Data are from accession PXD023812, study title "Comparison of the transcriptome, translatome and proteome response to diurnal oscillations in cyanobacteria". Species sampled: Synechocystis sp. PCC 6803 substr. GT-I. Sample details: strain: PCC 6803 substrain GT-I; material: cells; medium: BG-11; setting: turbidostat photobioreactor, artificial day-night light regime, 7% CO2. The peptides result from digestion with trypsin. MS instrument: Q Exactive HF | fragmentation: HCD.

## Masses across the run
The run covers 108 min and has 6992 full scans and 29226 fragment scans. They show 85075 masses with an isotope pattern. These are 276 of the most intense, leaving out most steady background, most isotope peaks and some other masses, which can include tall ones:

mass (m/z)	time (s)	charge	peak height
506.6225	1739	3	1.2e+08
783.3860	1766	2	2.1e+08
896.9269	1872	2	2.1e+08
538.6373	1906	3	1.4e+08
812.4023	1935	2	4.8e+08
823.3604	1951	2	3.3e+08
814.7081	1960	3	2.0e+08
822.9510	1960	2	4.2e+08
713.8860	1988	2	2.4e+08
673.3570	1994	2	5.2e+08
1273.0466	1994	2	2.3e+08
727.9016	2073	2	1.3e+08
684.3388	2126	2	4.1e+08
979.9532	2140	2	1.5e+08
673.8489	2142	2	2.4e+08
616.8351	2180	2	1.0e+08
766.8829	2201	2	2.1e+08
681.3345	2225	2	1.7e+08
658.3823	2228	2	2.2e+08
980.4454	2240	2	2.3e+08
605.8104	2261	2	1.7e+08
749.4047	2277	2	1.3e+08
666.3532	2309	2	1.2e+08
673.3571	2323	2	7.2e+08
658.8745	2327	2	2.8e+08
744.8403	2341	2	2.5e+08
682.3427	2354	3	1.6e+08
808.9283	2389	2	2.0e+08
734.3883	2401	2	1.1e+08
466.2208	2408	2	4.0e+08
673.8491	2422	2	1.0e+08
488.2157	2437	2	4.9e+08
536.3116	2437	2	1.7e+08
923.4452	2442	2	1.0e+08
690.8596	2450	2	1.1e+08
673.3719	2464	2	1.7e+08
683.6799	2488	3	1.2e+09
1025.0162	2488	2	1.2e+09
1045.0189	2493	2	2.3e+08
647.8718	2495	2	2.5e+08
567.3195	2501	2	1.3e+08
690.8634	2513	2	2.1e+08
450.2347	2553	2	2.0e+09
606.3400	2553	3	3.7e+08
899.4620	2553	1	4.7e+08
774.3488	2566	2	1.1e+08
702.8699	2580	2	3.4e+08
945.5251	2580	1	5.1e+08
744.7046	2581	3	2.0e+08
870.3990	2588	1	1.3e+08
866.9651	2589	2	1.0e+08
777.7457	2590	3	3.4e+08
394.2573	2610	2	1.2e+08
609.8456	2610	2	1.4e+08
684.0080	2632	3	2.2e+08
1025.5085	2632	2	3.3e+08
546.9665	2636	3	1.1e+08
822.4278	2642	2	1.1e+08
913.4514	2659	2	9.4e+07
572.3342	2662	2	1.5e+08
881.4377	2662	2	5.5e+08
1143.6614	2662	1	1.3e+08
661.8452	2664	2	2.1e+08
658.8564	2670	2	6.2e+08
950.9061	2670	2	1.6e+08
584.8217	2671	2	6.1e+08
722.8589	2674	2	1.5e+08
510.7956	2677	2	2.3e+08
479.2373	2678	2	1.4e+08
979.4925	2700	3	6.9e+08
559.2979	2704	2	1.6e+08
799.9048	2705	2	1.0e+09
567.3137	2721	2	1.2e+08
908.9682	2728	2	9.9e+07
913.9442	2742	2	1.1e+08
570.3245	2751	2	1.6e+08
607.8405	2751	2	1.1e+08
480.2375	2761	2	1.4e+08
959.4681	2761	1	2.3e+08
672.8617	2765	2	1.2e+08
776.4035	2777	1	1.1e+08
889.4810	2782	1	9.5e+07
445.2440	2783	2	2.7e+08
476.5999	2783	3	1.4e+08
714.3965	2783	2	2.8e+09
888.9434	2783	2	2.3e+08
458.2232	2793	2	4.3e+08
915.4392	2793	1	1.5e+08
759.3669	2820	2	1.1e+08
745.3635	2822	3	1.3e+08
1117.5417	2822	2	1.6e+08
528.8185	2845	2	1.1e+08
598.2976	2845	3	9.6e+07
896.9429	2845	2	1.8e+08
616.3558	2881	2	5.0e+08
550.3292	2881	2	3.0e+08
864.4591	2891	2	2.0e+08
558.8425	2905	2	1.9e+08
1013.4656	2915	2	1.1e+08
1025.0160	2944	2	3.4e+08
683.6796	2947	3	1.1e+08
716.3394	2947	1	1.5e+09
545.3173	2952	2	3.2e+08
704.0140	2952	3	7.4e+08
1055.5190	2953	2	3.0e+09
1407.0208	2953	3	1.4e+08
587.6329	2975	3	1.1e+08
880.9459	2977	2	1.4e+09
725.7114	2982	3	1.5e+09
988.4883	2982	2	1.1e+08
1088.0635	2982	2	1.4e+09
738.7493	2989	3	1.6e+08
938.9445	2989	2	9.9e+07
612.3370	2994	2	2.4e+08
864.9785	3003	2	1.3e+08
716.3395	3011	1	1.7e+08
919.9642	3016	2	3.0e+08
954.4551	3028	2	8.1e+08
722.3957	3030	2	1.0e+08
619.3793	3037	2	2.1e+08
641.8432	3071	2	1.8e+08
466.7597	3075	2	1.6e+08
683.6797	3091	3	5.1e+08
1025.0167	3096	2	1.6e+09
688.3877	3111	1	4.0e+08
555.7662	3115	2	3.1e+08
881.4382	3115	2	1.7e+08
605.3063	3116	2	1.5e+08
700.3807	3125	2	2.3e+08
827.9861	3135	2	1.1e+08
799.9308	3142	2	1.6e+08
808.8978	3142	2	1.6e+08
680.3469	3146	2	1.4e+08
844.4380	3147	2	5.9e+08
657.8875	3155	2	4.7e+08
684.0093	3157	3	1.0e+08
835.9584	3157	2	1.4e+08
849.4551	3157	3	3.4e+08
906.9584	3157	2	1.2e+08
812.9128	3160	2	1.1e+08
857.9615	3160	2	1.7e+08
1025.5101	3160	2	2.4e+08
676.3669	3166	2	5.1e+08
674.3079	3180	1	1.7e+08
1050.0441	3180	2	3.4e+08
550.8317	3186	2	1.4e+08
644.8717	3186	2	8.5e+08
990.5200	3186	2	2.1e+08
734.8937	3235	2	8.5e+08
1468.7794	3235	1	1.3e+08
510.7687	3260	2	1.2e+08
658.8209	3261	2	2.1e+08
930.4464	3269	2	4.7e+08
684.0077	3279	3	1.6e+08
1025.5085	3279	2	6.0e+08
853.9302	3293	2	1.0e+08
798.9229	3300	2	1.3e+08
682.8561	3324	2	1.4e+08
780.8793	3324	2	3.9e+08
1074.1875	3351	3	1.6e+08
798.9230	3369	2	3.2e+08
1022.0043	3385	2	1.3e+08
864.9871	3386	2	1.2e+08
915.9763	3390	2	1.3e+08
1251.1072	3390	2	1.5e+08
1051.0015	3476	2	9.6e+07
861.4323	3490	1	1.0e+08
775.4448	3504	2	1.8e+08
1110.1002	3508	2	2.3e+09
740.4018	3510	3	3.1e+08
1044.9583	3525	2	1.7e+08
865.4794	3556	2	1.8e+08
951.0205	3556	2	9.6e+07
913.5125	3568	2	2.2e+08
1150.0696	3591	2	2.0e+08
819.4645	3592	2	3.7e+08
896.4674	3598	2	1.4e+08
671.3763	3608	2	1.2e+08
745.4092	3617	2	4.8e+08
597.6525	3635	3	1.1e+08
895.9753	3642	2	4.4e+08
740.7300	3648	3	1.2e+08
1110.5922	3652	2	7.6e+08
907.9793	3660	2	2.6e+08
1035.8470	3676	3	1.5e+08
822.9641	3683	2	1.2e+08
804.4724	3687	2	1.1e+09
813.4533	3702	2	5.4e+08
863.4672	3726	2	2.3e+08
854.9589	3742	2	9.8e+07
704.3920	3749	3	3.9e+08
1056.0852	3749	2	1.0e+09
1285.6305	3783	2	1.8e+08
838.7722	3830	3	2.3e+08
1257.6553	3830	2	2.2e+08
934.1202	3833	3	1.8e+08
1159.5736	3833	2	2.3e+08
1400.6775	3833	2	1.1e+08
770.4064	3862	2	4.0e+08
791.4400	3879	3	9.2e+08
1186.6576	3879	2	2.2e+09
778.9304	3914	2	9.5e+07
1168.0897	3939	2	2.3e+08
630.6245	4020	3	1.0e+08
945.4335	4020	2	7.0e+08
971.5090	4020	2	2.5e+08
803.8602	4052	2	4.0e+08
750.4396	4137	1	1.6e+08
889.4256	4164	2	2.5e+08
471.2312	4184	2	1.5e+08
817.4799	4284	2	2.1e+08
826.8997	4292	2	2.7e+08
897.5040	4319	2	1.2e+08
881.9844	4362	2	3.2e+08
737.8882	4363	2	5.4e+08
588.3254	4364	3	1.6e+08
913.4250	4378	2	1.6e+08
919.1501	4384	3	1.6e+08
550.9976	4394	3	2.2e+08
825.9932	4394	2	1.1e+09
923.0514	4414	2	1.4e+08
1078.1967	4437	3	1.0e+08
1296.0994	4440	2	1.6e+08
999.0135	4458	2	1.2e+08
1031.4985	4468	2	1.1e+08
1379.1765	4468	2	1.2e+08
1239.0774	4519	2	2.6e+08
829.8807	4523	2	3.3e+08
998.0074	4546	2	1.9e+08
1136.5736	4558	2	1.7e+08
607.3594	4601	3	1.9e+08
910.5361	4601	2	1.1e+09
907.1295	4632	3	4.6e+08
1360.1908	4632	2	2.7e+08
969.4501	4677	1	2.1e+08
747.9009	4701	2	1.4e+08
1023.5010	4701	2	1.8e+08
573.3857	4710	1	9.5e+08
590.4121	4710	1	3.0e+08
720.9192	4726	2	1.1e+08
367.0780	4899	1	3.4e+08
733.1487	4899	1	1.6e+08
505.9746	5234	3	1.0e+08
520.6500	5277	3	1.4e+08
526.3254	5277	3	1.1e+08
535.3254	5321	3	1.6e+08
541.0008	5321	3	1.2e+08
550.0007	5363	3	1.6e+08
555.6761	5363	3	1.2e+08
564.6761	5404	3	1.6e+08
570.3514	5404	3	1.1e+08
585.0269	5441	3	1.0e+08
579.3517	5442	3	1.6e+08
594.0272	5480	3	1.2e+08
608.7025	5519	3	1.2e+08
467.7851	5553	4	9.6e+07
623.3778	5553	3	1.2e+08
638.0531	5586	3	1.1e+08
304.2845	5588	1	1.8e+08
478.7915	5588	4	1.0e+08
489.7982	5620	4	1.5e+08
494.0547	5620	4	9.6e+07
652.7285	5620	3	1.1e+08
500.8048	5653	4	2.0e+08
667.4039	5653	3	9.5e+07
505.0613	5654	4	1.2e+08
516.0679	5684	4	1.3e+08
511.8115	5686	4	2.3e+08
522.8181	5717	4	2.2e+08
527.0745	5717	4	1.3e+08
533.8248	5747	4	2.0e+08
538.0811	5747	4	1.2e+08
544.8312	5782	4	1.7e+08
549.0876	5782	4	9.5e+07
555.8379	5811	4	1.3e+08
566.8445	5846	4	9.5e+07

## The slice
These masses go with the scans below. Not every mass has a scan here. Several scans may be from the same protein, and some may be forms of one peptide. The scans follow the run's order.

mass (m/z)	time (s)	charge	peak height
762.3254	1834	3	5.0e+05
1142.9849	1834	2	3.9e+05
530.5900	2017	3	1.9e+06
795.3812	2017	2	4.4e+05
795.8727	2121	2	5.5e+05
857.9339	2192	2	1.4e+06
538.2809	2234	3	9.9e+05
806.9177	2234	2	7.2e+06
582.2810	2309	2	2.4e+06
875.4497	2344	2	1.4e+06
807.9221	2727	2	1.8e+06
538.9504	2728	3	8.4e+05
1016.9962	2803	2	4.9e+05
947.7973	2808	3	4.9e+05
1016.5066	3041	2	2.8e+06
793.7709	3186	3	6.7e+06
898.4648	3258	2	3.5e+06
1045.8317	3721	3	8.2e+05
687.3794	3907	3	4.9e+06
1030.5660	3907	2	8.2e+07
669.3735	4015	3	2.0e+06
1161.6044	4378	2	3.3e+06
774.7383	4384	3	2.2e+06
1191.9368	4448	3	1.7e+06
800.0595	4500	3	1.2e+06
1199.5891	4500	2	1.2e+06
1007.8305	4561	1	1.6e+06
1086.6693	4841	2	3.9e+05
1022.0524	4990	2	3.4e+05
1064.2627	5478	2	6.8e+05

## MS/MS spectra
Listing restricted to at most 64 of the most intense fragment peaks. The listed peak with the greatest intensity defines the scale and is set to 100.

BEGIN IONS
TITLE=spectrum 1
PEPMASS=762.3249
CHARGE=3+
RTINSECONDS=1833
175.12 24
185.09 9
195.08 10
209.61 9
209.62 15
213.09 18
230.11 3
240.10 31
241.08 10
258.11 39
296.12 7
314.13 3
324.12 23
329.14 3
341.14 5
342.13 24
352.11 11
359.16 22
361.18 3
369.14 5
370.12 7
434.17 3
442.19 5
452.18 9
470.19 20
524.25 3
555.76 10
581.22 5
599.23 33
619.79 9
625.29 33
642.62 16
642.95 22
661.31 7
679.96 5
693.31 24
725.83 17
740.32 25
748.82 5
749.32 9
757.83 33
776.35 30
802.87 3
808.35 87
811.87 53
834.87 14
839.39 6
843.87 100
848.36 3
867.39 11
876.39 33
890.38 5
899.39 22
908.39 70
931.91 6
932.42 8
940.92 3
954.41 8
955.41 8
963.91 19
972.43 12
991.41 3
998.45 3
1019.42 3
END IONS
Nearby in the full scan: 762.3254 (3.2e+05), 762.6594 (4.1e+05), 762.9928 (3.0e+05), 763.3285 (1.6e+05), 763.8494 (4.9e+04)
Best match: (pyro)-QTEQEATEM(ox)QRDVDTYADR
P(correct): 99%
Protein: Slr0848 protein (slr0848, Q55436)
What each peak is:
- y1+, 175.12
- a2+, 185.09
- b2-H2O+, 195.08
- b2+, 213.09
- internal-EQ-CO, 230.11
- internal-EQ-H2O, 240.10
- internal-EQ, 258.11
- a3+, 314.13
- b3-H2O+, 324.12
- internal-QEA, 329.14
- internal-TEQ-H2O, 341.14
- b3+, 342.13
- internal-TEQ, 359.16
- y3+, 361.18
- a4+, 442.19
- b4-H2O+, 452.18
- b4+, 470.19
- y4+, 524.25
- y9++, 555.76
- b5-H2O+, 581.22
- b5+, 599.23
- y10++, 619.79
- y5+, 625.29
- y11-CH4SO++, 661.31
- y11++, 693.31
- y12-CH4SO++, 725.83
- y6+, 740.32
- y12-H2O++, 748.82
- y12-NH3++, 749.32
- y12++, 757.83
- y13-CH4SO++, 776.35
- y13++, 808.35
- y14-CH4SO++, 811.87
- y14-H2O++, 834.87
- y7+, 839.39
- y14++, 843.87
- y15-CH4SO++, 876.39
- y15-H2O++, 899.39
- y15++, 908.39
- y8+, 954.41
- y8+ M+1, 955.41
- y16-NH3++, 963.91
- y16++, 972.43

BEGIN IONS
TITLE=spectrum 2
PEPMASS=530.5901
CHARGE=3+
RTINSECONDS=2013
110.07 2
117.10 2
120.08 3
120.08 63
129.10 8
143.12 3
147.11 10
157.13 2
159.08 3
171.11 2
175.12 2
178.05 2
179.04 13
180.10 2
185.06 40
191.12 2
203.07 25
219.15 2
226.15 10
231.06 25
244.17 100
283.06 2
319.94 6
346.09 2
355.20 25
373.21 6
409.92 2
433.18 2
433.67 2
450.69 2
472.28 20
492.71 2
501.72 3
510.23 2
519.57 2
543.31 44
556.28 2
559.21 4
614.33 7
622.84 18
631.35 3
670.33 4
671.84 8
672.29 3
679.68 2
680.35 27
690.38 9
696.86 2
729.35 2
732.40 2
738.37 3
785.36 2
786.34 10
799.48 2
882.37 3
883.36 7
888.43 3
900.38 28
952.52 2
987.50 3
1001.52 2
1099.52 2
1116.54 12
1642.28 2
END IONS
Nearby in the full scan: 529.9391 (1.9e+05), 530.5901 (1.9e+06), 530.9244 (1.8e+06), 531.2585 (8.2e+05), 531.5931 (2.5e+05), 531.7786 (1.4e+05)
Best match: DDDGRLNNFAVEPK
P(correct): 99%
Protein: Photosystem II assembly protein Psb34 (psb34, P74067)
What each peak is:
- imm. F, 120.08
- y1-H2O+, 129.10
- internal-AV-CO, 143.12
- y1+, 147.11
- internal-AV, 171.11
- a2+, 203.07
- y2-H2O+, 226.15
- b2+, 231.06
- y2+, 244.17
- b3+, 346.09
- y3-H2O+, 355.20
- y3+, 373.21
- b8++, 450.69
- y4+, 472.28
- y5+, 543.31
- b5+, 559.21
- y11-NH3++, 614.33
- y11++, 622.84
- y12-NH3++, 671.84
- b6+, 672.29
- y12++, 680.35
- y6+, 690.38
- y13-NH3++, 729.35
- b7+, 786.34
- b8-H2O+, 882.37
- b8-NH3+, 883.36
- b8+, 900.38

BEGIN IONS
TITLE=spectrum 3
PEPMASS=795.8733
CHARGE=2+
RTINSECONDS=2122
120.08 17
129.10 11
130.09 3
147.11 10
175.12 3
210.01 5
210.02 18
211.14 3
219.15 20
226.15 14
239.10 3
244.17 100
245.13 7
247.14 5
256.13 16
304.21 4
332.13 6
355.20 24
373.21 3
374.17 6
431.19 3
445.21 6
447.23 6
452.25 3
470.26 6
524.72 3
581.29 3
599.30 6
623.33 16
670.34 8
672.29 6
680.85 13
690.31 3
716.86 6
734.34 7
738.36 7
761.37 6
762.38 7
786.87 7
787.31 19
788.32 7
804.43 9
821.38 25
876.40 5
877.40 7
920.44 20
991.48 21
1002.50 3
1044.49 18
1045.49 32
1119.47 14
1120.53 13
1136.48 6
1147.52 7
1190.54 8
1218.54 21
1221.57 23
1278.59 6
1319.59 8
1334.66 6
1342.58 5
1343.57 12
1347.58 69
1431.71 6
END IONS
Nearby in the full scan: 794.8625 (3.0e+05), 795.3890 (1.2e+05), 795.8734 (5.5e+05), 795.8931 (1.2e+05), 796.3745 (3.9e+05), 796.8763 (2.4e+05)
Compared with scan 2, this peptide measures about 0.98 Da heavier. Recurring here: scan 2's b6+, y1+, y2+ and y3+. Moved by the same mass, divided by the ion's charge: that scan's y11++ to 623.33, y12++ to 680.85.
Best match: DDDGRLN(deam)NFAVEPK
P(correct): 99%
Protein: Photosystem II assembly protein Psb34 (psb34, P74067)
What each peak is:
- imm. F, 120.08
- y1-H2O+, 129.10
- y1-NH3+, 130.09
- y1+, 147.11
- y2-H2O+, 226.15
- y2+, 244.17
- y3-H2O+, 355.20
- y3+, 373.21
- b9++, 524.72
- y11++, 623.33
- b6+, 672.29
- y12++, 680.85
- y13++, 738.36
- parent-H2O++, 786.87
- y7+, 804.43
- b10+, 1119.47
- a11+, 1190.54
- b11+, 1218.54
- a12+, 1319.59
- b12+, 1347.58

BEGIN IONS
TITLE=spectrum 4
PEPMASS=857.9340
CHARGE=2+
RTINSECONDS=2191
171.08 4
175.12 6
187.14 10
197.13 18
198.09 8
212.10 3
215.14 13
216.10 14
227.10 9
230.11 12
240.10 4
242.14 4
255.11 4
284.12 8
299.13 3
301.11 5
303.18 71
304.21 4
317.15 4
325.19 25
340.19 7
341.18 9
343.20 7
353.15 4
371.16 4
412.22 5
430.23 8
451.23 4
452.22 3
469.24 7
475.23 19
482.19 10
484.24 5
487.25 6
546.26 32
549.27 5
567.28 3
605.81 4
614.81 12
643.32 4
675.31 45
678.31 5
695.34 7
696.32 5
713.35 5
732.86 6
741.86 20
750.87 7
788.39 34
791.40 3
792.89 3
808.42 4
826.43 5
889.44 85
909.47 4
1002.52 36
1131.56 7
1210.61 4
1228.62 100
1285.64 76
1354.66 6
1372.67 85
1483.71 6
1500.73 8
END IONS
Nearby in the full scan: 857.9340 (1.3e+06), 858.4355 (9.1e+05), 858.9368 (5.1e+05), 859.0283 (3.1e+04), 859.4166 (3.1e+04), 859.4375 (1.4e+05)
Best match: LTQSGPELTIEAGDQR
P(correct): 99%
Protein: Slr1794 protein (slr1794, P72799)
What each peak is:
- y1+, 175.12
- a2+, 187.14
- b2-H2O+, 197.13
- internal-QS-H2O, 198.09
- internal-TQ-H2O, 212.10
- b2+, 215.14
- internal-QS, 216.10
- internal-PE, 227.10
- internal-TQ, 230.11
- internal-GPE, 284.12
- internal-TQS-H2O, 299.13
- internal-GDQ, 301.11
- y2+, 303.18
- internal-TQS, 317.15
- b3-H2O+, 325.19
- internal-PEL, 340.19
- b3+, 343.20
- internal-SGPE, 371.16
- b4-H2O+, 412.22
- b4+, 430.23
- b5-H2O+, 469.24
- y4+, 475.23
- b5+, 487.25
- y5+, 546.26
- b6-NH3+, 567.28
- y11-H2O++, 605.81
- y11++, 614.81
- y12++, 643.32
- y6+, 675.31
- b7-H2O+, 695.34
- b7-NH3+, 696.32
- b7+, 713.35
- y14-H2O++, 741.86
- y14++, 750.87
- y7+, 788.39
- y15-NH3++, 792.89
- b8-H2O+, 808.42
- b8+, 826.43
- y8+, 889.44
- b9-H2O+, 909.47
- y9+, 1002.52
- y10+, 1131.56
- y11-H2O+, 1210.61
- y11+, 1228.62
- y12+, 1285.64
- y13-H2O+, 1354.66
- y13+, 1372.67
- y14-NH3+, 1483.71
- y14+, 1500.73

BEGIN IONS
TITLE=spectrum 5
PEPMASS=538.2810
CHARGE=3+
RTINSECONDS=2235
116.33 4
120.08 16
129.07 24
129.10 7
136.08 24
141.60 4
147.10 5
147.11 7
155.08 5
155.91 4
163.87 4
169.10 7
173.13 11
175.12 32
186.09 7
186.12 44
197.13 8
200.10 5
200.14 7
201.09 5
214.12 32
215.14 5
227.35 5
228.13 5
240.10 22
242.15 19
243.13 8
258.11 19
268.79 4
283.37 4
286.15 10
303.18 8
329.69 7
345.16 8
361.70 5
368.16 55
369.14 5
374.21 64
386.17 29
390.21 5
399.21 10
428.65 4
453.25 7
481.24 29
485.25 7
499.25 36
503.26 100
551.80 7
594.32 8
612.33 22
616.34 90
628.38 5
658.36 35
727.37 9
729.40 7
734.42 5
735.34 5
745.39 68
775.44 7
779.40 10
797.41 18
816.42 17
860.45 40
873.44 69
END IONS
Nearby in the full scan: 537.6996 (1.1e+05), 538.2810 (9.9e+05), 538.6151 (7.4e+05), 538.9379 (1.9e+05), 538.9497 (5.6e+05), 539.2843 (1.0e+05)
Best match: EQQILQGAELEAQR
P(correct): 99%
Protein: Slr0848 protein (slr0848, Q55436)
What each peak is:
- internal-GA, 129.07
- y1+, 175.12
- internal-QG, 186.09
- internal-AQ, 200.10
- internal-AE, 201.09
- internal-EL-CO, 215.14
- b2-H2O+, 240.10
- internal-QI, 242.15
- internal-EL, 243.13
- b2+, 258.11
- y2-NH3+, 286.15
- y2+, 303.18
- b3-H2O+, 368.16
- b3-NH3+, 369.14
- y3+, 374.21
- b3+, 386.17
- b4-H2O+, 481.24
- y4-H2O+, 485.25
- b4+, 499.25
- y4+, 503.26
- b5-H2O+, 594.32
- b5+, 612.33
- y5+, 616.34
- y6-H2O+, 727.37
- y6+, 745.39
- b7-H2O+, 779.40
- b7+, 797.41
- y7+, 816.42
- y8+, 873.44

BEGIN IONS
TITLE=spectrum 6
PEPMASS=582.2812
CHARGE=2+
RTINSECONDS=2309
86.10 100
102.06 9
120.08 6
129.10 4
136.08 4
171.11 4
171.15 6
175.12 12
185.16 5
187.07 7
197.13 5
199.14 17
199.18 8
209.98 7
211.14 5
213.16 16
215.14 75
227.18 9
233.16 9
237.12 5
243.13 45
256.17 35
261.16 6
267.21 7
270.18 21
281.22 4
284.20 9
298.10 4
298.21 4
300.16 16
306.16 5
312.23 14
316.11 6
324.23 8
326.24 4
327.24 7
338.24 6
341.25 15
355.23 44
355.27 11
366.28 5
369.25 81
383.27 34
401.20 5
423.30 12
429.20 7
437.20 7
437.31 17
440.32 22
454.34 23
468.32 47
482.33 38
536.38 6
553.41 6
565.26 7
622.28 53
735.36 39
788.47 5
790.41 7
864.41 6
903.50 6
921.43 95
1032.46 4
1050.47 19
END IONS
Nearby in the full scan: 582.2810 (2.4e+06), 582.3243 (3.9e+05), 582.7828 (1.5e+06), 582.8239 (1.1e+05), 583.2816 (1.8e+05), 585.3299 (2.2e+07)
Best match: LEGELGQMMR
P(correct): 99%
Protein: Slr0848 protein (slr0848, Q55436)
What each peak is:
- imm. L/I, 86.10
- imm. E, 102.06
- internal-LG, 171.11
- y1+, 175.12
- internal-EG, 187.07
- a2+, 215.14
- b2+, 243.13
- internal-EGE-H2O, 298.10
- b3+, 300.16
- y2+, 306.16
- internal-EGE, 316.11
- a4+, 401.20
- b4+, 429.20
- y3+, 437.20
- y4+, 565.26
- y5+, 622.28
- y6+, 735.36
- y7+, 864.41
- y8+, 921.43
- y9-H2O+, 1032.46
- y9+, 1050.47

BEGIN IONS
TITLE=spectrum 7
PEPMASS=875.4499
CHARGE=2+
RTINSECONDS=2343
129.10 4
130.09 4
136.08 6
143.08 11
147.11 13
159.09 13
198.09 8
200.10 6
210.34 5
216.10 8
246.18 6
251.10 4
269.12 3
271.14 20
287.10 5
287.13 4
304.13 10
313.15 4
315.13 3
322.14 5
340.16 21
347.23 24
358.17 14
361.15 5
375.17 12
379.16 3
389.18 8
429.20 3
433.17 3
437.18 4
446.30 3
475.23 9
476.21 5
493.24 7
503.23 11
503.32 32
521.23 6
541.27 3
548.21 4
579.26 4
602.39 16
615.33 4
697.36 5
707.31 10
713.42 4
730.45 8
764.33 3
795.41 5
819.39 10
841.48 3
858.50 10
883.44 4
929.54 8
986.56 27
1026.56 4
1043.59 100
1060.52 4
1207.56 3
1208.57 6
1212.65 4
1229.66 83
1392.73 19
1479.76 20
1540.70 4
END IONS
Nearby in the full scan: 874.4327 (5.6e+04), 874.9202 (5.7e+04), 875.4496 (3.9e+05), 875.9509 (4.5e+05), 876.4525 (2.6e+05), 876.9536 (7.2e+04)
Best match: AAQSYWGGAQQVGVTVK
P(correct): 99%
Protein: Slr1794 protein (slr1794, P72799)
What each peak is:
- y1-H2O+, 129.10
- y1-NH3+, 130.09
- imm. Y, 136.08
- b2+, 143.08
- y1+, 147.11
- imm. W, 159.09
- internal-QS-H2O, 198.09
- internal-AQ, 200.10
- internal-QS, 216.10
- y2+, 246.18
- internal-SY, 251.10
- internal-AQS-H2O, 269.12
- b3+, 271.14
- internal-AQS, 287.13
- b4-H2O+, 340.16
- y3+, 347.23
- b4+, 358.17
- internal-QSY-H2O, 361.15
- internal-QSY, 379.16
- internal-SYW, 437.18
- y4+, 446.30
- a5+, 493.24
- b5-H2O+, 503.23
- y5+, 503.32
- b5+, 521.23
- y6+, 602.39
- y12++, 615.33
- b6+, 707.31
- y7-NH3+, 713.42
- y7+, 730.45
- b7+, 764.33
- y15-H2O++, 795.41
- y8-NH3+, 841.48
- y8+, 858.50
- y9+, 929.54
- y10+, 986.56
- y11-NH3+, 1026.56
- y11+, 1043.59
- y12+, 1229.66
- y13+, 1392.73
- y14+, 1479.76

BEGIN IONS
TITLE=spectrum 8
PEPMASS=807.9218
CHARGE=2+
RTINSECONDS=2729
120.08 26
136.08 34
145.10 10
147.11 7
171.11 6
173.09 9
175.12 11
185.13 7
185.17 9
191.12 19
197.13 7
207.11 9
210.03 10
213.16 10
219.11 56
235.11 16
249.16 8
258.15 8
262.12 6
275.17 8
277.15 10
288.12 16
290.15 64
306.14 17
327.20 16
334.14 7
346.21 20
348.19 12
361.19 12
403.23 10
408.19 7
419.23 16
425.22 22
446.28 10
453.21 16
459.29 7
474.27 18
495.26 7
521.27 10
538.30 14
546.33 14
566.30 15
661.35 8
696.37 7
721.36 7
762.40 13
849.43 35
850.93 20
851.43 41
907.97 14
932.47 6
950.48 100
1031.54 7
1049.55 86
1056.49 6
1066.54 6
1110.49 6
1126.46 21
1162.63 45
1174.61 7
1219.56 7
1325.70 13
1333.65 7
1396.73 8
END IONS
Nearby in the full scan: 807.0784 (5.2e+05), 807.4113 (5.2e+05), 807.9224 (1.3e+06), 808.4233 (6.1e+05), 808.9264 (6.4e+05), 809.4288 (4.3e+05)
Best match: FAAYLVTSTDSLAQK
P(correct): 99%
Protein: Slr1794 protein (slr1794, P72799)
What each peak is:
- imm. F, 120.08
- imm. Y, 136.08
- y1+, 147.11
- internal-LA, 185.13
- internal-LV-CO, 185.17
- a2+, 191.12
- internal-AY-CO, 207.11
- internal-LV, 213.16
- b2+, 219.11
- internal-AY, 235.11
- internal-YL-CO, 249.16
- y2-NH3+, 258.15
- y2+, 275.17
- internal-YL, 277.15
- b3+, 290.15
- internal-AAY, 306.14
- y3+, 346.21
- internal-AYL, 348.19
- internal-AAYL, 419.23
- y8++, 425.22
- b4+, 453.21
- y4+, 459.29
- a5+, 538.30
- y5+, 546.33
- b5+, 566.30
- y6+, 661.35
- y7+, 762.40
- y8+, 849.43
- y9-H2O+, 932.47
- y9+, 950.48
- y10-H2O+, 1031.54
- y10+, 1049.55
- y11+, 1162.63
- y12+, 1325.70
- y13+, 1396.73

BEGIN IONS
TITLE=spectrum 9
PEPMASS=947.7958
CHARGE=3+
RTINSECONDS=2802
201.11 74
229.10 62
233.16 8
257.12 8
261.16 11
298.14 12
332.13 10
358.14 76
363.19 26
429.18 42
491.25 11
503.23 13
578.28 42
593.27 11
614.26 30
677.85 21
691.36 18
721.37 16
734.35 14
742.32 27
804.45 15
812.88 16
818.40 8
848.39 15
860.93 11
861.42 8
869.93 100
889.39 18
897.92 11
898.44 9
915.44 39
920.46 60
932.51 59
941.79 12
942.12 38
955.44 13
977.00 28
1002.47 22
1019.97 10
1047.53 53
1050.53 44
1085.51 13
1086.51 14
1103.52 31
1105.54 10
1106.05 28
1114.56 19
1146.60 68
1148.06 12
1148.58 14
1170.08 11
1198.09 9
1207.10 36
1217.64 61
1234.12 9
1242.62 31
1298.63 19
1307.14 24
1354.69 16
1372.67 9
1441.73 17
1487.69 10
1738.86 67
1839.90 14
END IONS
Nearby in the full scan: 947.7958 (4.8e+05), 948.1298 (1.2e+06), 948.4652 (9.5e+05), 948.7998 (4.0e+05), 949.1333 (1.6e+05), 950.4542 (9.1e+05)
Best match: PMEAGQQFLTPAESHAVDGALLSQSEK
P(correct): 99%
Protein: Ssr2781 protein (ssr2781, P74669)
What each peak is:
- a2+, 201.11
- b2+, 229.10
- internal-FL-CO, 233.16
- internal-QQ, 257.12
- internal-FL, 261.16
- internal-PAE, 298.14
- internal-MEA, 332.13
- b3+, 358.14
- y3+, 363.19
- b4+, 429.18
- y4+, 491.25
- y5+, 578.28
- internal-PAESHA, 593.27
- b6+, 614.26
- y13++, 677.85
- y6+, 691.36
- y14++, 721.37
- b7+, 742.32
- y7+, 804.45
- b15++, 812.88
- b16++, 848.39
- y17-H2O++, 860.93
- y17-NH3++, 861.42
- y17++, 869.93
- b8+, 889.39
- b17++, 897.92
- y26+++, 915.44
- y18++, 920.46
- y9+, 932.51
- parent-H2O+++, 941.79
- parent-NH3+++, 942.12
- b18++, 955.44
- y19++, 977.00
- b9+, 1002.47
- y10+, 1047.53
- y20++, 1050.53
- b10-H2O+, 1085.51
- b10-H2O+ M+1, 1086.51
- b10+, 1103.52
- y21-NH3++, 1106.05
- y21++, 1114.56
- y11+, 1146.60
- y22-NH3++, 1170.08
- y23-H2O++, 1198.09
- y23++, 1207.10
- y12+, 1217.64
- y24++, 1242.62
- y25-NH3++, 1298.63
- y25++, 1307.14
- y13+, 1354.69
- y26++, 1372.67
- y14+, 1441.73
- b14+, 1487.69
- y17+, 1738.86
- y18+, 1839.90

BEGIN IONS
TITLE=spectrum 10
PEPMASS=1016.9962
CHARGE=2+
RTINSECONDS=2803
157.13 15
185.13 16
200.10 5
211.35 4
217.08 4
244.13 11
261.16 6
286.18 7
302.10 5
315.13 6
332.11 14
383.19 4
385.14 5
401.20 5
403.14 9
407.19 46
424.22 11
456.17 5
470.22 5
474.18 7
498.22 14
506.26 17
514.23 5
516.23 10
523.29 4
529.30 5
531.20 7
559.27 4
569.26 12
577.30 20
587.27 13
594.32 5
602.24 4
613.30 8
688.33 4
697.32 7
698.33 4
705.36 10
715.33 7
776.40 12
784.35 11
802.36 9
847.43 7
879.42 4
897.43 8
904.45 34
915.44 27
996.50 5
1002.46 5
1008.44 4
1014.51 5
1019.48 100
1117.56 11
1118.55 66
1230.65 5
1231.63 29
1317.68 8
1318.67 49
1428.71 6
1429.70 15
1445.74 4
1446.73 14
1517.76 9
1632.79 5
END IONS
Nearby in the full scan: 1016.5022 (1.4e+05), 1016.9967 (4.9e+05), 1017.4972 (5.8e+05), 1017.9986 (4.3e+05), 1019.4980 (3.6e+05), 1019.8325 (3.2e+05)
Best match: IATDAN(deam)FDLTGPVIC(cam)PEAK
P(correct): 50%
Lower-ranked matches: IATDN(deam)AFDLTGPVIC(cam)PEAK [15%]
These differ by one swap of neighbours.
Protein: Histidinol-phosphate aminotransferase (hisC, P73807), if the peptide is right
What each peak is for the leading candidate:
- a2+, 157.13
- b2+, 185.13
- b3+, 286.18
- b4-H2O+, 383.19
- b4+, 401.20
- a6+, 559.27
- b6-H2O+, 569.26
- b6+, 587.27
- y13-H2O+, 1428.71
- y13+, 1446.73
- y15+, 1632.79

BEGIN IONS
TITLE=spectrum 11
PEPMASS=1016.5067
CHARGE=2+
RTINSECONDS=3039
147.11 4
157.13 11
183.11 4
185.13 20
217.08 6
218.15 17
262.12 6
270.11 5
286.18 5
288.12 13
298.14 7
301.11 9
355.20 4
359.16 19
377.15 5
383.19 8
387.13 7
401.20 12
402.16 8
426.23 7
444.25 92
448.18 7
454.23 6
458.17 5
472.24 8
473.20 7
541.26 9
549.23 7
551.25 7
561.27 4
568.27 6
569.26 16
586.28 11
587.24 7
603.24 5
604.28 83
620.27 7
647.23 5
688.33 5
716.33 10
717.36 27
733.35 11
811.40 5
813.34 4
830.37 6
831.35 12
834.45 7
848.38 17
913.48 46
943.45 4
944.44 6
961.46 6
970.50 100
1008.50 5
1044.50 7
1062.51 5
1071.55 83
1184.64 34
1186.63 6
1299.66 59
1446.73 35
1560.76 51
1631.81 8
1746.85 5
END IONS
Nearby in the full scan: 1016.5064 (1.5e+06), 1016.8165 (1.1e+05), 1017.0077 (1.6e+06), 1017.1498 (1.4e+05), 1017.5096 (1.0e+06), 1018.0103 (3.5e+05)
Best match: IATDANFDLTGPVIC(cam)PEAK
P(correct): 99%
Protein: Histidinol-phosphate aminotransferase (hisC, P73807)
What each peak is:
- y1+, 147.11
- a2+, 157.13
- b2+, 185.13
- internal-TD, 217.08
- y2+, 218.15
- internal-NF, 262.12
- internal-ATD-H2O, 270.11
- b3+, 286.18
- internal-ATD, 288.12
- internal-PEA, 298.14
- internal-DAN, 301.11
- internal-TGPV, 355.20
- internal-ATDA, 359.16
- internal-NFD, 377.15
- b4-H2O+, 383.19
- internal-C(cam)PE, 387.13
- b4+, 401.20
- internal-TDAN, 402.16
- y4-H2O+, 426.23
- y4+, 444.25
- internal-DANF, 448.18
- b5-H2O+, 454.23
- internal-C(cam)PEA, 458.17
- b5+, 472.24
- b6-H2O+, 568.27
- b6-NH3+, 569.26
- b6+, 586.28
- y5+, 604.28
- b7-NH3+, 716.33
- y6+, 717.36
- b7+, 733.35
- b8-H2O+, 830.37
- b8-NH3+, 831.35
- b8+, 848.38
- y8+, 913.48
- b9-H2O+, 943.45
- b9-NH3+, 944.44
- b9+, 961.46
- y9+, 970.50
- b10-H2O+, 1044.50
- b10+, 1062.51
- y10+, 1071.55
- y11+, 1184.64
- y12+, 1299.66
- y13+, 1446.73
- y14+, 1560.76
- y15+, 1631.81
- y16+, 1746.85

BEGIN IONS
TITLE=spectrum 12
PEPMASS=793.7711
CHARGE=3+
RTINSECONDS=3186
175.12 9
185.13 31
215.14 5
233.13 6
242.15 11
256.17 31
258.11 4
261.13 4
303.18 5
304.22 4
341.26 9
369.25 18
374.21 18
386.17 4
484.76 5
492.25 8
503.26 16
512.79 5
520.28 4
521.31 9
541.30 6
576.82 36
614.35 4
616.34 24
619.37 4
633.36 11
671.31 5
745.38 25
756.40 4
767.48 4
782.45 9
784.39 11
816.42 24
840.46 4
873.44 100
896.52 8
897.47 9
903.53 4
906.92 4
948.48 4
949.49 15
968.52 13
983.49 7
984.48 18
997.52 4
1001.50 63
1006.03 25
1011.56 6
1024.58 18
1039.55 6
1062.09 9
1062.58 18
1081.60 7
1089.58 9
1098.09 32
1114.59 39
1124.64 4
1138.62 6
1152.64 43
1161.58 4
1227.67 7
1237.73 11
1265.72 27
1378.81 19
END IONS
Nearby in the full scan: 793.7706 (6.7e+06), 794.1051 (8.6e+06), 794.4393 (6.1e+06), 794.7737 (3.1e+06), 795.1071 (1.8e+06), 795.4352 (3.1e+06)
Against scan 5, this peptide measures about 766.47 Da heavier. Shared peaks include scan 5's y1+, y2+, y3+, y4+, y5+, y6+, y7+ and y8+. Shifted by that mass: that scan's b2+ to 1024.58 (b9+ here), b3+ to 1152.64 (b10+ here), b4+ to 1265.72 (b11+ here), b5+ to 1378.81 (b12+ here).
Best match: AIAILEREQQILQGAELEAQR
P(correct): 99%
Protein: Slr0848 protein (slr0848, Q55436)
What each peak is:
- y1+, 175.12
- b2+, 185.13
- internal-QI, 242.15
- b3+, 256.17
- internal-EQ, 258.11
- y2+, 303.18
- a4+, 341.26
- b4+, 369.25
- y3+, 374.21
- internal-EQQ, 386.17
- y9-H2O++, 492.25
- y4+, 503.26
- b9++, 512.79
- b10++, 576.82
- y5+, 616.34
- b11++, 633.36
- y6+, 745.38
- b7+, 767.48
- b14++, 782.45
- y7+, 816.42
- y8+, 873.44
- b8+, 896.52
- y16++, 949.49
- y9-H2O+, 983.49
- y9-NH3+, 984.48
- y17-NH3++, 997.52
- y9+, 1001.50
- y17++, 1006.03
- b9+, 1024.58
- y18++, 1062.58
- y19-NH3++, 1089.58
- y19++, 1098.09
- y10+, 1114.59
- a10+, 1124.64
- b10+, 1152.64
- y11+, 1227.67
- a11+, 1237.73
- b11+, 1265.72
- b12+, 1378.81

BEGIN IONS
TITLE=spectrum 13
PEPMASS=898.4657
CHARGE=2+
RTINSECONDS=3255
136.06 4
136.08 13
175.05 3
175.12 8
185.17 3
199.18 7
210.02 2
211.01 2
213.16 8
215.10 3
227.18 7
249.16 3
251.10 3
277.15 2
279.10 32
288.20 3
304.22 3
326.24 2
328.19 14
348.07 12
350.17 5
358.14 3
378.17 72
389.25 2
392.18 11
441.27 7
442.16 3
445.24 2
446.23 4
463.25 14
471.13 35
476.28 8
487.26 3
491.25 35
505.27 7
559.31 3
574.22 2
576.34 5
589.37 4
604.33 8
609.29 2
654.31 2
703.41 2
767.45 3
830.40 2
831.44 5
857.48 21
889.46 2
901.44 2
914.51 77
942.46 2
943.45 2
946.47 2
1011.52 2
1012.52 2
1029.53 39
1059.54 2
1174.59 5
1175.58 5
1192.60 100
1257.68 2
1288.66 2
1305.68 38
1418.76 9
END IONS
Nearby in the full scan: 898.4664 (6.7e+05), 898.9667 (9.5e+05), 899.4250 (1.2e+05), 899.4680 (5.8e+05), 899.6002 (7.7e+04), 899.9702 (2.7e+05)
Best match: YDVLIYDGPGNLSTLR
P(correct): 99%
Protein: Slr1794 protein (slr1794, P72799)
What each peak is:
- imm. Y, 136.08
- y1+, 175.12
- internal-VL-CO, 185.17
- internal-LI-CO, 199.18
- internal-VL, 213.16
- internal-DV, 215.10
- internal-LI, 227.18
- internal-IY-CO, 249.16
- a2+, 251.10
- internal-IY, 277.15
- b2+, 279.10
- y2+, 288.20
- internal-VLI, 326.24
- internal-DVL, 328.19
- a3+, 350.17
- b3+, 378.17
- y3+, 389.25
- internal-IYD, 392.18
- internal-DVLI, 441.27
- a4+, 463.25
- y4+, 476.28
- b4+, 491.25
- internal-LIYD, 505.27
- a5+, 576.34
- y5+, 589.37
- b5+, 604.33
- y6+, 703.41
- y8+, 857.48
- parent-H2O++, 889.46
- y9+, 914.51
- y10-H2O+, 1011.52
- y10-H2O+ M+1, 1012.52
- y10+, 1029.53
- y11-H2O+, 1174.59
- y11-H2O+ M+1, 1175.58
- y11+, 1192.60
- y12-NH3+, 1288.66
- y12+, 1305.68
- y13+, 1418.76

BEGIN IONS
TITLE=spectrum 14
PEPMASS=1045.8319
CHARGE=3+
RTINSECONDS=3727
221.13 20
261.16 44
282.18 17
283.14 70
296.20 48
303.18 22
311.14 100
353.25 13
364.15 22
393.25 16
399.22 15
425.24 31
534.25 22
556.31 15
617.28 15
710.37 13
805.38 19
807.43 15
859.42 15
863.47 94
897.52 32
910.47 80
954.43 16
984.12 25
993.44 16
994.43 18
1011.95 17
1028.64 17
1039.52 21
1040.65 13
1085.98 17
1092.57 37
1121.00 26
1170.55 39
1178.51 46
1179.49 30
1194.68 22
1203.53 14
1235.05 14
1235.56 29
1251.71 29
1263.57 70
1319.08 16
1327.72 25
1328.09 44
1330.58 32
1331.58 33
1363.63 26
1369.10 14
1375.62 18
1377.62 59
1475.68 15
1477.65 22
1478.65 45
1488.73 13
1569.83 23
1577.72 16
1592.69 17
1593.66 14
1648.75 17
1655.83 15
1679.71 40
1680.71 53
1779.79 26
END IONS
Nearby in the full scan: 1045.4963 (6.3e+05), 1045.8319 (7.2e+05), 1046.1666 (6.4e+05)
Best match: IAPVVEGLDAFDQMAVDQAMIDRDGTDNK selected as M+1
P(correct): 99%
Protein: Enolase (eno, P77972)
What each peak is:
- y2+, 261.16
- b3+, 282.18
- internal-PVV, 296.20
- internal-VEGL, 399.22
- internal-PVVE, 425.24
- y5+, 534.25
- y7+, 805.38
- y17++, 954.43
- y27+++, 984.12
- y18++, 1011.95
- y20++, 1121.00
- y21++, 1178.51
- y22++, 1235.05
- y11+, 1235.56
- y23++, 1263.57
- y24-H2O++, 1319.08
- y24++, 1328.09
- y12+, 1363.63
- y25-NH3++, 1369.10
- y25++, 1377.62
- y27++, 1475.68
- y13+, 1478.65
- y14+, 1577.72
- y15+, 1648.75
- y16+, 1779.79

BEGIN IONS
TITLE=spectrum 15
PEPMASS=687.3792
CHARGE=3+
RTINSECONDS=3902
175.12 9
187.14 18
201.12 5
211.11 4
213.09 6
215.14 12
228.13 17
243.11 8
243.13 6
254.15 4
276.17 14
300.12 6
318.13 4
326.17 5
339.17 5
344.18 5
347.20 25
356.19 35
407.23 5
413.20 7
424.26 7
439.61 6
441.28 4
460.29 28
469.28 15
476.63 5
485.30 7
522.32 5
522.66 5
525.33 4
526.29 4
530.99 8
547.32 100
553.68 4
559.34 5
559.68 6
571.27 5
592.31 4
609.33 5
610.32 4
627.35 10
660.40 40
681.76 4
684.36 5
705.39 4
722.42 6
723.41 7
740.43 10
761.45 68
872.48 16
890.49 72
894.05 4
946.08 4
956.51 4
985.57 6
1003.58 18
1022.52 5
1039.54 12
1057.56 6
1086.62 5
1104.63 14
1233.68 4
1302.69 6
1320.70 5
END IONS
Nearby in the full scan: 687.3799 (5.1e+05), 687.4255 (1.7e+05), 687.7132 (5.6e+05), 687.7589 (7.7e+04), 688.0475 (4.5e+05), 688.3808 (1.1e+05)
Best match: LNQIGTLSETLETISLATR
P(correct): 99%
Protein: Enolase (eno, P77972)
What each peak is:
- y1+, 175.12
- internal-TL-CO, 187.14
- internal-LS, 201.12
- b2-NH3+, 211.11
- internal-TL, 215.14
- b2+, 228.13
- internal-NQ, 243.11
- internal-LE, 243.13
- y2+, 276.17
- internal-SET-H2O, 300.12
- internal-SET, 318.13
- internal-ETL-H2O, 326.17
- b3-NH3+, 339.17
- internal-ETL, 344.18
- y3+, 347.20
- b3+, 356.19
- a4+, 441.28
- y4+, 460.29
- b4+, 469.28
- y5+, 547.32
- b6-H2O+, 609.33
- b6-NH3+, 610.32
- b6+, 627.35
- y6+, 660.40
- b7-H2O+, 722.42
- b7-NH3+, 723.41
- b7+, 740.43
- y7+, 761.45
- y8-H2O+, 872.48
- y8+, 890.49
- b9+, 956.51
- y9-H2O+, 985.57
- y9+, 1003.58
- b10-H2O+, 1039.54
- b10+, 1057.56
- y10-H2O+, 1086.62
- y10+, 1104.63
- y12-H2O+, 1302.69
- y12+, 1320.70

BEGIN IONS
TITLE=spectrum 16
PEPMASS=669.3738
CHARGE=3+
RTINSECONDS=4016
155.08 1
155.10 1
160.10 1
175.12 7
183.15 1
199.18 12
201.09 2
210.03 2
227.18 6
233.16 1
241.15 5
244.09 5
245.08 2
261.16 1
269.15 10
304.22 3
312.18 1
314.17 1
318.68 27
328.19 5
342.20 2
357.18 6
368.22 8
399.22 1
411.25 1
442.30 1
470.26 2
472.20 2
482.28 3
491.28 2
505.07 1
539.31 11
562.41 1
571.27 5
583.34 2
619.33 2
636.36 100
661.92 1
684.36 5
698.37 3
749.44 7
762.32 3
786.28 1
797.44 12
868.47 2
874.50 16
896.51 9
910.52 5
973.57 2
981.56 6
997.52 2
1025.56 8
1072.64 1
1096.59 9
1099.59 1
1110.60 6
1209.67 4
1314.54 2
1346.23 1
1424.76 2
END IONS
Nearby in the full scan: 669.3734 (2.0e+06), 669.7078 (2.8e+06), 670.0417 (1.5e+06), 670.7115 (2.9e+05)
Best match: ILDQIDVIAEFIPGAVHR
P(correct): 99%
Protein: Slr0848 protein (slr0848, Q55436)
What each peak is:
- internal-PG, 155.08
- y1+, 175.12
- a2+, 199.18
- internal-AE, 201.09
- b2+, 227.18
- internal-FI-CO, 233.16
- internal-DQ, 244.09
- internal-FI, 261.16
- y2+, 312.18
- internal-IAE, 314.17
- y6++, 318.68
- internal-IDV, 328.19
- b3+, 342.20
- internal-LDQ, 357.18
- internal-DVIA, 399.22
- y3+, 411.25
- b4+, 470.26
- internal-DQID, 472.20
- y4+, 482.28
- y5+, 539.31
- b5+, 583.34
- y6-NH3+, 619.33
- y6+, 636.36
- b6+, 698.37
- y7+, 749.44
- b7+, 797.44
- y8+, 896.51
- b8+, 910.52
- b9+, 981.56
- y9+, 1025.56
- y10+, 1096.59
- b10+, 1110.60
- y11+, 1209.67

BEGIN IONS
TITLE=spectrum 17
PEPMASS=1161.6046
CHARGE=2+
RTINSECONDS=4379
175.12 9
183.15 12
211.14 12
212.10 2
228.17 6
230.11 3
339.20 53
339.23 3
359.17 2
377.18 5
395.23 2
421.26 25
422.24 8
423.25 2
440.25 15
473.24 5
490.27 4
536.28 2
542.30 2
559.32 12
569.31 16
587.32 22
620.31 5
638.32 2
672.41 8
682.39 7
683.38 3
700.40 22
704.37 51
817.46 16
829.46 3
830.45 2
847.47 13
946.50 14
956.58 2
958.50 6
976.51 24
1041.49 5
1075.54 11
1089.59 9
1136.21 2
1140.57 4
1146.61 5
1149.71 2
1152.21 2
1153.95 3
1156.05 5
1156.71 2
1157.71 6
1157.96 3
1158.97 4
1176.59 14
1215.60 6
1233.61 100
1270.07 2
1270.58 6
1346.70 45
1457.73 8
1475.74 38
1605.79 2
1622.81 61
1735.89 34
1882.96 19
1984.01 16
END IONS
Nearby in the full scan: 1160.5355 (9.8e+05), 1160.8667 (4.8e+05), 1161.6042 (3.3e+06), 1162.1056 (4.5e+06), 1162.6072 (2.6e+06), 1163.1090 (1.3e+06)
Best match: PLQTFLFEIGTEELPADFVR
P(correct): 99%
Protein: Glycine--tRNA ligase beta subunit (glyS, Q55690)
What each peak is:
- y1+, 175.12
- a2+, 183.15
- b2+, 211.14
- internal-QT-H2O, 212.10
- internal-QT, 230.11
- b3+, 339.20
- internal-QTF-H2O, 359.17
- internal-QTF, 377.18
- y3+, 421.26
- b4-H2O+, 422.24
- b4+, 440.25
- internal-LQTF, 490.27
- y4+, 536.28
- a5+, 559.32
- b5-H2O+, 569.31
- b5+, 587.32
- a6+, 672.41
- b6-H2O+, 682.39
- b6-NH3+, 683.38
- b6+, 700.40
- y6+, 704.37
- y7+, 817.46
- b7-H2O+, 829.46
- b7-NH3+, 830.45
- b7+, 847.47
- y8+, 946.50
- b8-H2O+, 958.50
- b8+, 976.51
- y9+, 1075.54
- b9+, 1089.59
- b10+, 1146.61
- y10+, 1176.59
- y11-H2O+, 1215.60
- y11+, 1233.61
- y12+, 1346.70
- y13-H2O+, 1457.73
- y13+, 1475.74
- y14-NH3+, 1605.79
- y14+, 1622.81
- y15+, 1735.89
- y16+, 1882.96
- y17+, 1984.01

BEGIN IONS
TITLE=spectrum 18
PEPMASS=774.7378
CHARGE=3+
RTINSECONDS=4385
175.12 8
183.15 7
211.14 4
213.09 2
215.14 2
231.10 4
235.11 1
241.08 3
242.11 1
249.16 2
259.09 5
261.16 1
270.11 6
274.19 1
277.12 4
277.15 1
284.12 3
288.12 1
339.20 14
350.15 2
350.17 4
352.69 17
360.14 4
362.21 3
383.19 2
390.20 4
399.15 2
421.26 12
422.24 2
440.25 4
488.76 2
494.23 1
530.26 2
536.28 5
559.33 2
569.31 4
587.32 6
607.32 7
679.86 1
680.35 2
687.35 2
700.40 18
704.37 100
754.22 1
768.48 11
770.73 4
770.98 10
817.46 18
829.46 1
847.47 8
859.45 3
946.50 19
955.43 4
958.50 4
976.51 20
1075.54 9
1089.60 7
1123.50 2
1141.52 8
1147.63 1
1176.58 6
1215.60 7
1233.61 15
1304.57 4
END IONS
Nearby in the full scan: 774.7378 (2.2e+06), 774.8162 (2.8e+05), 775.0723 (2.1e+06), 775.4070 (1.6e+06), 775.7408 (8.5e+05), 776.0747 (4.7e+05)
The same neutral mass as scan 17, at another charge and at about the same time. Recurring here: scan 17's y3+, y4+, y6+, y7+, y8+, y9+, y10+ and y11+.
Best match: PLQTFLFEIGTEELPADFVR
P(correct): 99%
Protein: Glycine--tRNA ligase beta subunit (glyS, Q55690)
What each peak is:
- y1+, 175.12
- a2+, 183.15
- b2+, 211.14
- internal-TE-H2O, 213.09
- internal-TE, 231.10
- internal-EE-H2O, 241.08
- internal-EE, 259.09
- internal-FL, 261.16
- internal-GTE-H2O, 270.11
- y2+, 274.19
- internal-FE, 277.12
- internal-PAD, 284.12
- internal-GTE, 288.12
- b3+, 339.20
- y6++, 352.69
- internal-TEE, 360.14
- internal-TFL, 362.21
- internal-LFE, 390.20
- y3+, 421.26
- b4-H2O+, 422.24
- b4+, 440.25
- y4+, 536.28
- a5+, 559.33
- b5-H2O+, 569.31
- b5+, 587.32
- y5+, 607.32
- y6-NH3+, 687.35
- b6+, 700.40
- y6+, 704.37
- y7+, 817.46
- b7-H2O+, 829.46
- b7+, 847.47
- y8+, 946.50
- b8-H2O+, 958.50
- b8+, 976.51
- y9+, 1075.54
- b9+, 1089.60
- y10+, 1176.58
- y11-H2O+, 1215.60
- y11+, 1233.61

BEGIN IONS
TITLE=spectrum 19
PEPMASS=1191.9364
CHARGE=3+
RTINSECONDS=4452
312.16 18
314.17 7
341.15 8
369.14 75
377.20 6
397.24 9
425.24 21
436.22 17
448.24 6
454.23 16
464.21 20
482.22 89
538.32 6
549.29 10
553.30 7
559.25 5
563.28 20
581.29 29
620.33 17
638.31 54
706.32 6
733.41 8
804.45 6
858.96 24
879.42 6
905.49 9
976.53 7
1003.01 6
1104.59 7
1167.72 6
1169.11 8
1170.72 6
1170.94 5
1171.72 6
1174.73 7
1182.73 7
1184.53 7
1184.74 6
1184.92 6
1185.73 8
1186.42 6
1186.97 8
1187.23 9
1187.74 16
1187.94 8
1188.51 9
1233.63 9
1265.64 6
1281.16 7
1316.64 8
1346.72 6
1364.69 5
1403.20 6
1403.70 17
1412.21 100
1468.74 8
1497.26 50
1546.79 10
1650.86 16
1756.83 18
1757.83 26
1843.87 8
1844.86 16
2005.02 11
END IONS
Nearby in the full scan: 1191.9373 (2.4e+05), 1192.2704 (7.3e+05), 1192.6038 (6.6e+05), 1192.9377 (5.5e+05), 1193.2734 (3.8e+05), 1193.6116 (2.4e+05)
Best match: (pyro)-QGAELVGLPENFAFLGNETEKLEQATAIATATEK
P(correct): 99%
Protein: Deaminated glutathione amidase (sll0601, P55175)
What each peak is:
- internal-AEL, 314.17
- a4+, 341.15
- b4+, 369.14
- y3+, 377.20
- y4+, 448.24
- a5+, 454.23
- b5-H2O+, 464.21
- b5+, 482.22
- y5+, 549.29
- a6+, 553.30
- internal-PENFA, 559.25
- b6-H2O+, 563.28
- b6+, 581.29
- y6+, 620.33
- b7+, 638.31
- internal-PENFAF, 706.32
- y7+, 733.41
- y8+, 804.45
- y9+, 905.49
- y10+, 976.53
- y19++, 1003.01
- y11+, 1104.59
- y12+, 1233.63
- y13+, 1346.72
- y26-H2O++, 1403.20
- y26-NH3++, 1403.70
- y26++, 1412.21
- y27++, 1468.74
- y28++, 1497.26
- y29++, 1546.79
- y19+, 2005.02

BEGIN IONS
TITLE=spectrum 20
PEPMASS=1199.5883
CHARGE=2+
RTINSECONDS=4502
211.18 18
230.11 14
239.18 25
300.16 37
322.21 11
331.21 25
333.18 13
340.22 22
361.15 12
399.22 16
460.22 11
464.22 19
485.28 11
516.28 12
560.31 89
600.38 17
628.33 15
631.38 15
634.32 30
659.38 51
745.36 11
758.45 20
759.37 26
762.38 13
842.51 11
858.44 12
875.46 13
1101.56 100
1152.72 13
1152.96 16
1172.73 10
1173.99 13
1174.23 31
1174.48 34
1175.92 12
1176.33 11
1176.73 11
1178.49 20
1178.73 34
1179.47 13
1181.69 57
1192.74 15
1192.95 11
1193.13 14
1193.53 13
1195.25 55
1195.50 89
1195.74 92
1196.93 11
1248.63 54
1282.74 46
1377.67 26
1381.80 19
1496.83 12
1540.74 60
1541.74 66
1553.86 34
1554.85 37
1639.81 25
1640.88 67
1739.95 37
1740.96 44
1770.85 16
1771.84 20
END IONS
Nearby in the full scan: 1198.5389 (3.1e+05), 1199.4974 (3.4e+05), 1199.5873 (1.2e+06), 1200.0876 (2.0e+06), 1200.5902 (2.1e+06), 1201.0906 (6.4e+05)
Best match: ADLVTQMVYEFPELQGIMGEK
P(correct): 99%
Protein: Glycine--tRNA ligase beta subunit (glyS, Q55690)
What each peak is:
- b3+, 300.16
- y3+, 333.18
- internal-TQM, 361.15
- b4+, 399.22
- internal-VTQM, 460.22
- y4+, 464.22
- b6+, 628.33
- y6+, 634.32
- y7-NH3+, 745.36
- b7+, 759.37
- y7+, 762.38
- b8+, 858.44
- y8+, 875.46
- y10+, 1101.56
- y11+, 1248.63
- y12+, 1377.67
- y13+, 1540.74
- y13+ M+1, 1541.74
- y14+, 1639.81
- y15+, 1770.85
- y15+ M+1, 1771.84

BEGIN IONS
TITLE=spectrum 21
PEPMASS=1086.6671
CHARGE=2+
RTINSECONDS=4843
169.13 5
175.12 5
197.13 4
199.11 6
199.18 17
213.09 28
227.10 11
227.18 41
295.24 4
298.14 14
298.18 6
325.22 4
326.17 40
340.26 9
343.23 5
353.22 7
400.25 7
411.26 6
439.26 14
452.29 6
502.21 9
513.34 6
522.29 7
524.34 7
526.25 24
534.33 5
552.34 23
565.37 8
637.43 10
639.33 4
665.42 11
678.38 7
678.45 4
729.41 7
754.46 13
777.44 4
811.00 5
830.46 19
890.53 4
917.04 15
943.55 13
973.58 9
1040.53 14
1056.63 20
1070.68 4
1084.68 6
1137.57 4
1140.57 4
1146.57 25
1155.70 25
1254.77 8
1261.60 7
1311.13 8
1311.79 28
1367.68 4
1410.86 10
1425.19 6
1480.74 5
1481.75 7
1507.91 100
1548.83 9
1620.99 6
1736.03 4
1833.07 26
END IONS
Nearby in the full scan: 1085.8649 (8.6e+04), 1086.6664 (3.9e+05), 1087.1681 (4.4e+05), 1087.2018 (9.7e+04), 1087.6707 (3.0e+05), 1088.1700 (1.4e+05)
Best match: LLLPDLPVGVVLITSELGPVK
P(correct): 99%
Protein: tRNA pseudouridine synthase B (truB, P74696)
What each peak is:
- internal-PV-CO, 169.13
- internal-PV, 197.13
- a2+, 199.18
- internal-PD, 213.09
- b2+, 227.18
- y3-H2O+, 325.22
- internal-LPD, 326.17
- b3+, 340.26
- y3+, 343.23
- internal-PVGV, 353.22
- y4+, 400.25
- internal-LLPD, 439.26
- internal-PVGVV, 452.29
- y5+, 513.34
- internal-PDLPV, 522.29
- a5+, 524.34
- b5-H2O+, 534.33
- b5+, 552.34
- internal-PVGVVL, 565.37
- a6+, 637.43
- b6+, 665.42
- y7+, 729.41
- y15++, 754.46
- y16++, 811.00
- y8+, 830.46
- y18++, 917.04
- y9+, 943.55
- y19++, 973.58
- y10+, 1056.63
- y11+, 1155.70
- y12+, 1254.77
- y13+, 1311.79
- y14+, 1410.86
- y15+, 1507.91
- y16+, 1620.99
- y17+, 1736.03
- y18+, 1833.07

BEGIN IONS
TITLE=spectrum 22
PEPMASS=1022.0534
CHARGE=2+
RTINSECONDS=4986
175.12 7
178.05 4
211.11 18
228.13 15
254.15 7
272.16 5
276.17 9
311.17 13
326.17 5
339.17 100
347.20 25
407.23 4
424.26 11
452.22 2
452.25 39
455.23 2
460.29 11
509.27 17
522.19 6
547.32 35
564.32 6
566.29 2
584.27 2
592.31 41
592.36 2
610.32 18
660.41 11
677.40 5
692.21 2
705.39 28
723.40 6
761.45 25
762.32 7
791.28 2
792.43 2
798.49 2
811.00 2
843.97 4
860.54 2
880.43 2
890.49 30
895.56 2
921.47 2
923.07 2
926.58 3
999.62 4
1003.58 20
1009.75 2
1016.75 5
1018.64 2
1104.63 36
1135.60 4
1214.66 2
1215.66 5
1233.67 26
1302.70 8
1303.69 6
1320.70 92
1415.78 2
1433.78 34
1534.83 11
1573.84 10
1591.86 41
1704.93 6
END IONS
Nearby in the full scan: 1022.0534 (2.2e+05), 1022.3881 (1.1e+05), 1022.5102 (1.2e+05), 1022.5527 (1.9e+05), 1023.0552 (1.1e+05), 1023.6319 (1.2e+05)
Best match: LNQ(-nh3)IGTLSETLETISLATR
P(correct): 40%
Lower-ranked matches: LN(-nh3)QIGTLSETLETISLATR [35%]
Localization is not certain.
Protein: Enolase (eno, P77972), if the peptide is right
What each peak is for the leading candidate:
- y1+, 175.12
- b2-NH3+, 211.11
- b2+, 228.13
- internal-IGT-H2O, 254.15
- internal-IGT, 272.16
- y2+, 276.17
- a3+, 311.17
- b3+, 339.17
- y3+, 347.20
- a4+, 424.26
- b4+, 452.25
- y4+, 460.29
- b5+, 509.27
- y5+, 547.32
- b6-H2O+, 592.31
- b6+, 610.32
- y6+, 660.41
- b7-H2O+, 705.39
- b7+, 723.40
- y7+, 761.45
- b8-H2O+, 792.43
- y16-H2O++, 843.97
- y8+, 890.49
- b9-H2O+, 921.47
- y9+, 1003.58
- y10+, 1104.63
- b11-H2O+, 1135.60
- y11-H2O+, 1215.66
- y11+, 1233.67
- y12+, 1320.70
- y13-H2O+, 1415.78
- y13+, 1433.78
- y14+, 1534.83
- y15-H2O+, 1573.84
- y15+, 1591.86
- y16+, 1704.93

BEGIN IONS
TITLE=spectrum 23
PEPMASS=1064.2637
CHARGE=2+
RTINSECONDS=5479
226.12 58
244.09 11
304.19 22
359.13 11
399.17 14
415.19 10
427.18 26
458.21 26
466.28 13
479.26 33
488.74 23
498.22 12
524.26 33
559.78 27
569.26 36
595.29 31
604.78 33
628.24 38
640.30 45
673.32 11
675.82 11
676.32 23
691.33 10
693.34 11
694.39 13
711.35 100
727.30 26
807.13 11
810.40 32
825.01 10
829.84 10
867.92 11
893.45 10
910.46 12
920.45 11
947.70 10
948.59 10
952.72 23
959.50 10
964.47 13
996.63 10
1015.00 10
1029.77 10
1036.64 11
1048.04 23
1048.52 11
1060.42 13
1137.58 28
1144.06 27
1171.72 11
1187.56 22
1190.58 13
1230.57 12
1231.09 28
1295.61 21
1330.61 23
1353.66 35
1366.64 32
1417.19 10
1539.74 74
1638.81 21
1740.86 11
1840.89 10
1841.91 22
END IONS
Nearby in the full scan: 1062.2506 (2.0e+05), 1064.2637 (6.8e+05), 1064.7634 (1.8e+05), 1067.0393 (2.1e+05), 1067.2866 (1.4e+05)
Best match: no reliable match

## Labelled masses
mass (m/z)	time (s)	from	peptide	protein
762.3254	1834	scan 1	(pyro)-QTEQEATEM(ox)QRDVDTYADR	Slr0848 protein (Q55436)
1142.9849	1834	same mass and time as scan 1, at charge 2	(pyro)-QTEQEATEM(ox)QRDVDTYADR	Slr0848 protein (Q55436)
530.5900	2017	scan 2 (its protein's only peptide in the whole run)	DDDGRLNNFAVEPK	psb34 (rests on one peptide)
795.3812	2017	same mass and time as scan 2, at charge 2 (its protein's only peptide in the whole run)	DDDGRLNNFAVEPK	psb34 (rests on one peptide)
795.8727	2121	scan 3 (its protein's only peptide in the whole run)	DDDGRLN(deam)NFAVEPK	psb34 (rests on one peptide)
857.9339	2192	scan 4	LTQSGPELTIEAGDQR	Slr1794 protein (P72799)
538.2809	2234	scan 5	EQQILQGAELEAQR	Slr0848 protein (Q55436)
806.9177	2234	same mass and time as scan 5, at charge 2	EQQILQGAELEAQR	Slr0848 protein (Q55436)
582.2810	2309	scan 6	LEGELGQMMR	Slr0848 protein (Q55436)
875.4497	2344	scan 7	AAQSYWGGAQQVGVTVK	Slr1794 protein (P72799)
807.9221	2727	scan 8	FAAYLVTSTDSLAQK	Slr1794 protein (P72799)
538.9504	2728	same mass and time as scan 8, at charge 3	FAAYLVTSTDSLAQK	Slr1794 protein (P72799)
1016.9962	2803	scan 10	IATDAN(deam)FDLTGPVIC(cam)PEAK (only a guess)	hisC, if the peptide is right
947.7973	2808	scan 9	PMEAGQQFLTPAESHAVDGALLSQSEK	Ssr2781 protein (P74669)
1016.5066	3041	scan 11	IATDANFDLTGPVIC(cam)PEAK	hisC
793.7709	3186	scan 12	AIAILEREQQILQGAELEAQR	Slr0848 protein (Q55436)
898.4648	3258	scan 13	YDVLIYDGPGNLSTLR	Slr1794 protein (P72799)
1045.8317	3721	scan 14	IAPVVEGLDAFDQMAVDQAMIDRDGTDNK selected as M+1	eno
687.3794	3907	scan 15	LNQIGTLSETLETISLATR	eno
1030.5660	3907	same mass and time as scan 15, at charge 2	LNQIGTLSETLETISLATR	eno
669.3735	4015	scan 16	ILDQIDVIAEFIPGAVHR	Slr0848 protein (Q55436)
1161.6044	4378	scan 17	PLQTFLFEIGTEELPADFVR	glyS
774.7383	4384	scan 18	PLQTFLFEIGTEELPADFVR	glyS
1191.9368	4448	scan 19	(pyro)-QGAELVGLPENFAFLGNETEKLEQATAIATATEK	sll0601
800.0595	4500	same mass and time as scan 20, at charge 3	ADLVTQMVYEFPELQGIMGEK	glyS
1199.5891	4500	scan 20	ADLVTQMVYEFPELQGIMGEK	glyS
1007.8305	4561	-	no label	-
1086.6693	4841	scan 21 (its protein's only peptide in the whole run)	LLLPDLPVGVVLITSELGPVK	truB (rests on one peptide)
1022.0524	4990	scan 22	LNQ(-nh3)IGTLSETLETISLATR (only a guess)	eno, if the peptide is right
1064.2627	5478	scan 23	no label	-

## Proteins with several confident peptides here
- Scans 1, 5, 6, 12 and 16: 5 peptides of Slr0848 protein (slr0848, Q55436). These scans cover residues 57-95, 193-211 and 216-225 of its 277 residues.
- Scans 4, 7, 8 and 13: 4 peptides of Slr1794 protein (slr1794, P72799). These scans cover residues 124-139, 212-243 and 319-334 of its 362 residues.
- Scans 14 and 15: 2 peptides of Enolase (eno, P77972). These scans cover residues 80-108 and 342-360 of its 432 residues. Scan 22 may belong here too.
- Scans 17, 18 and 20: 2 peptides of Glycine--tRNA ligase beta subunit (glyS, Q55690). These scans cover residues 2-21 and 400-420 of its 722 residues.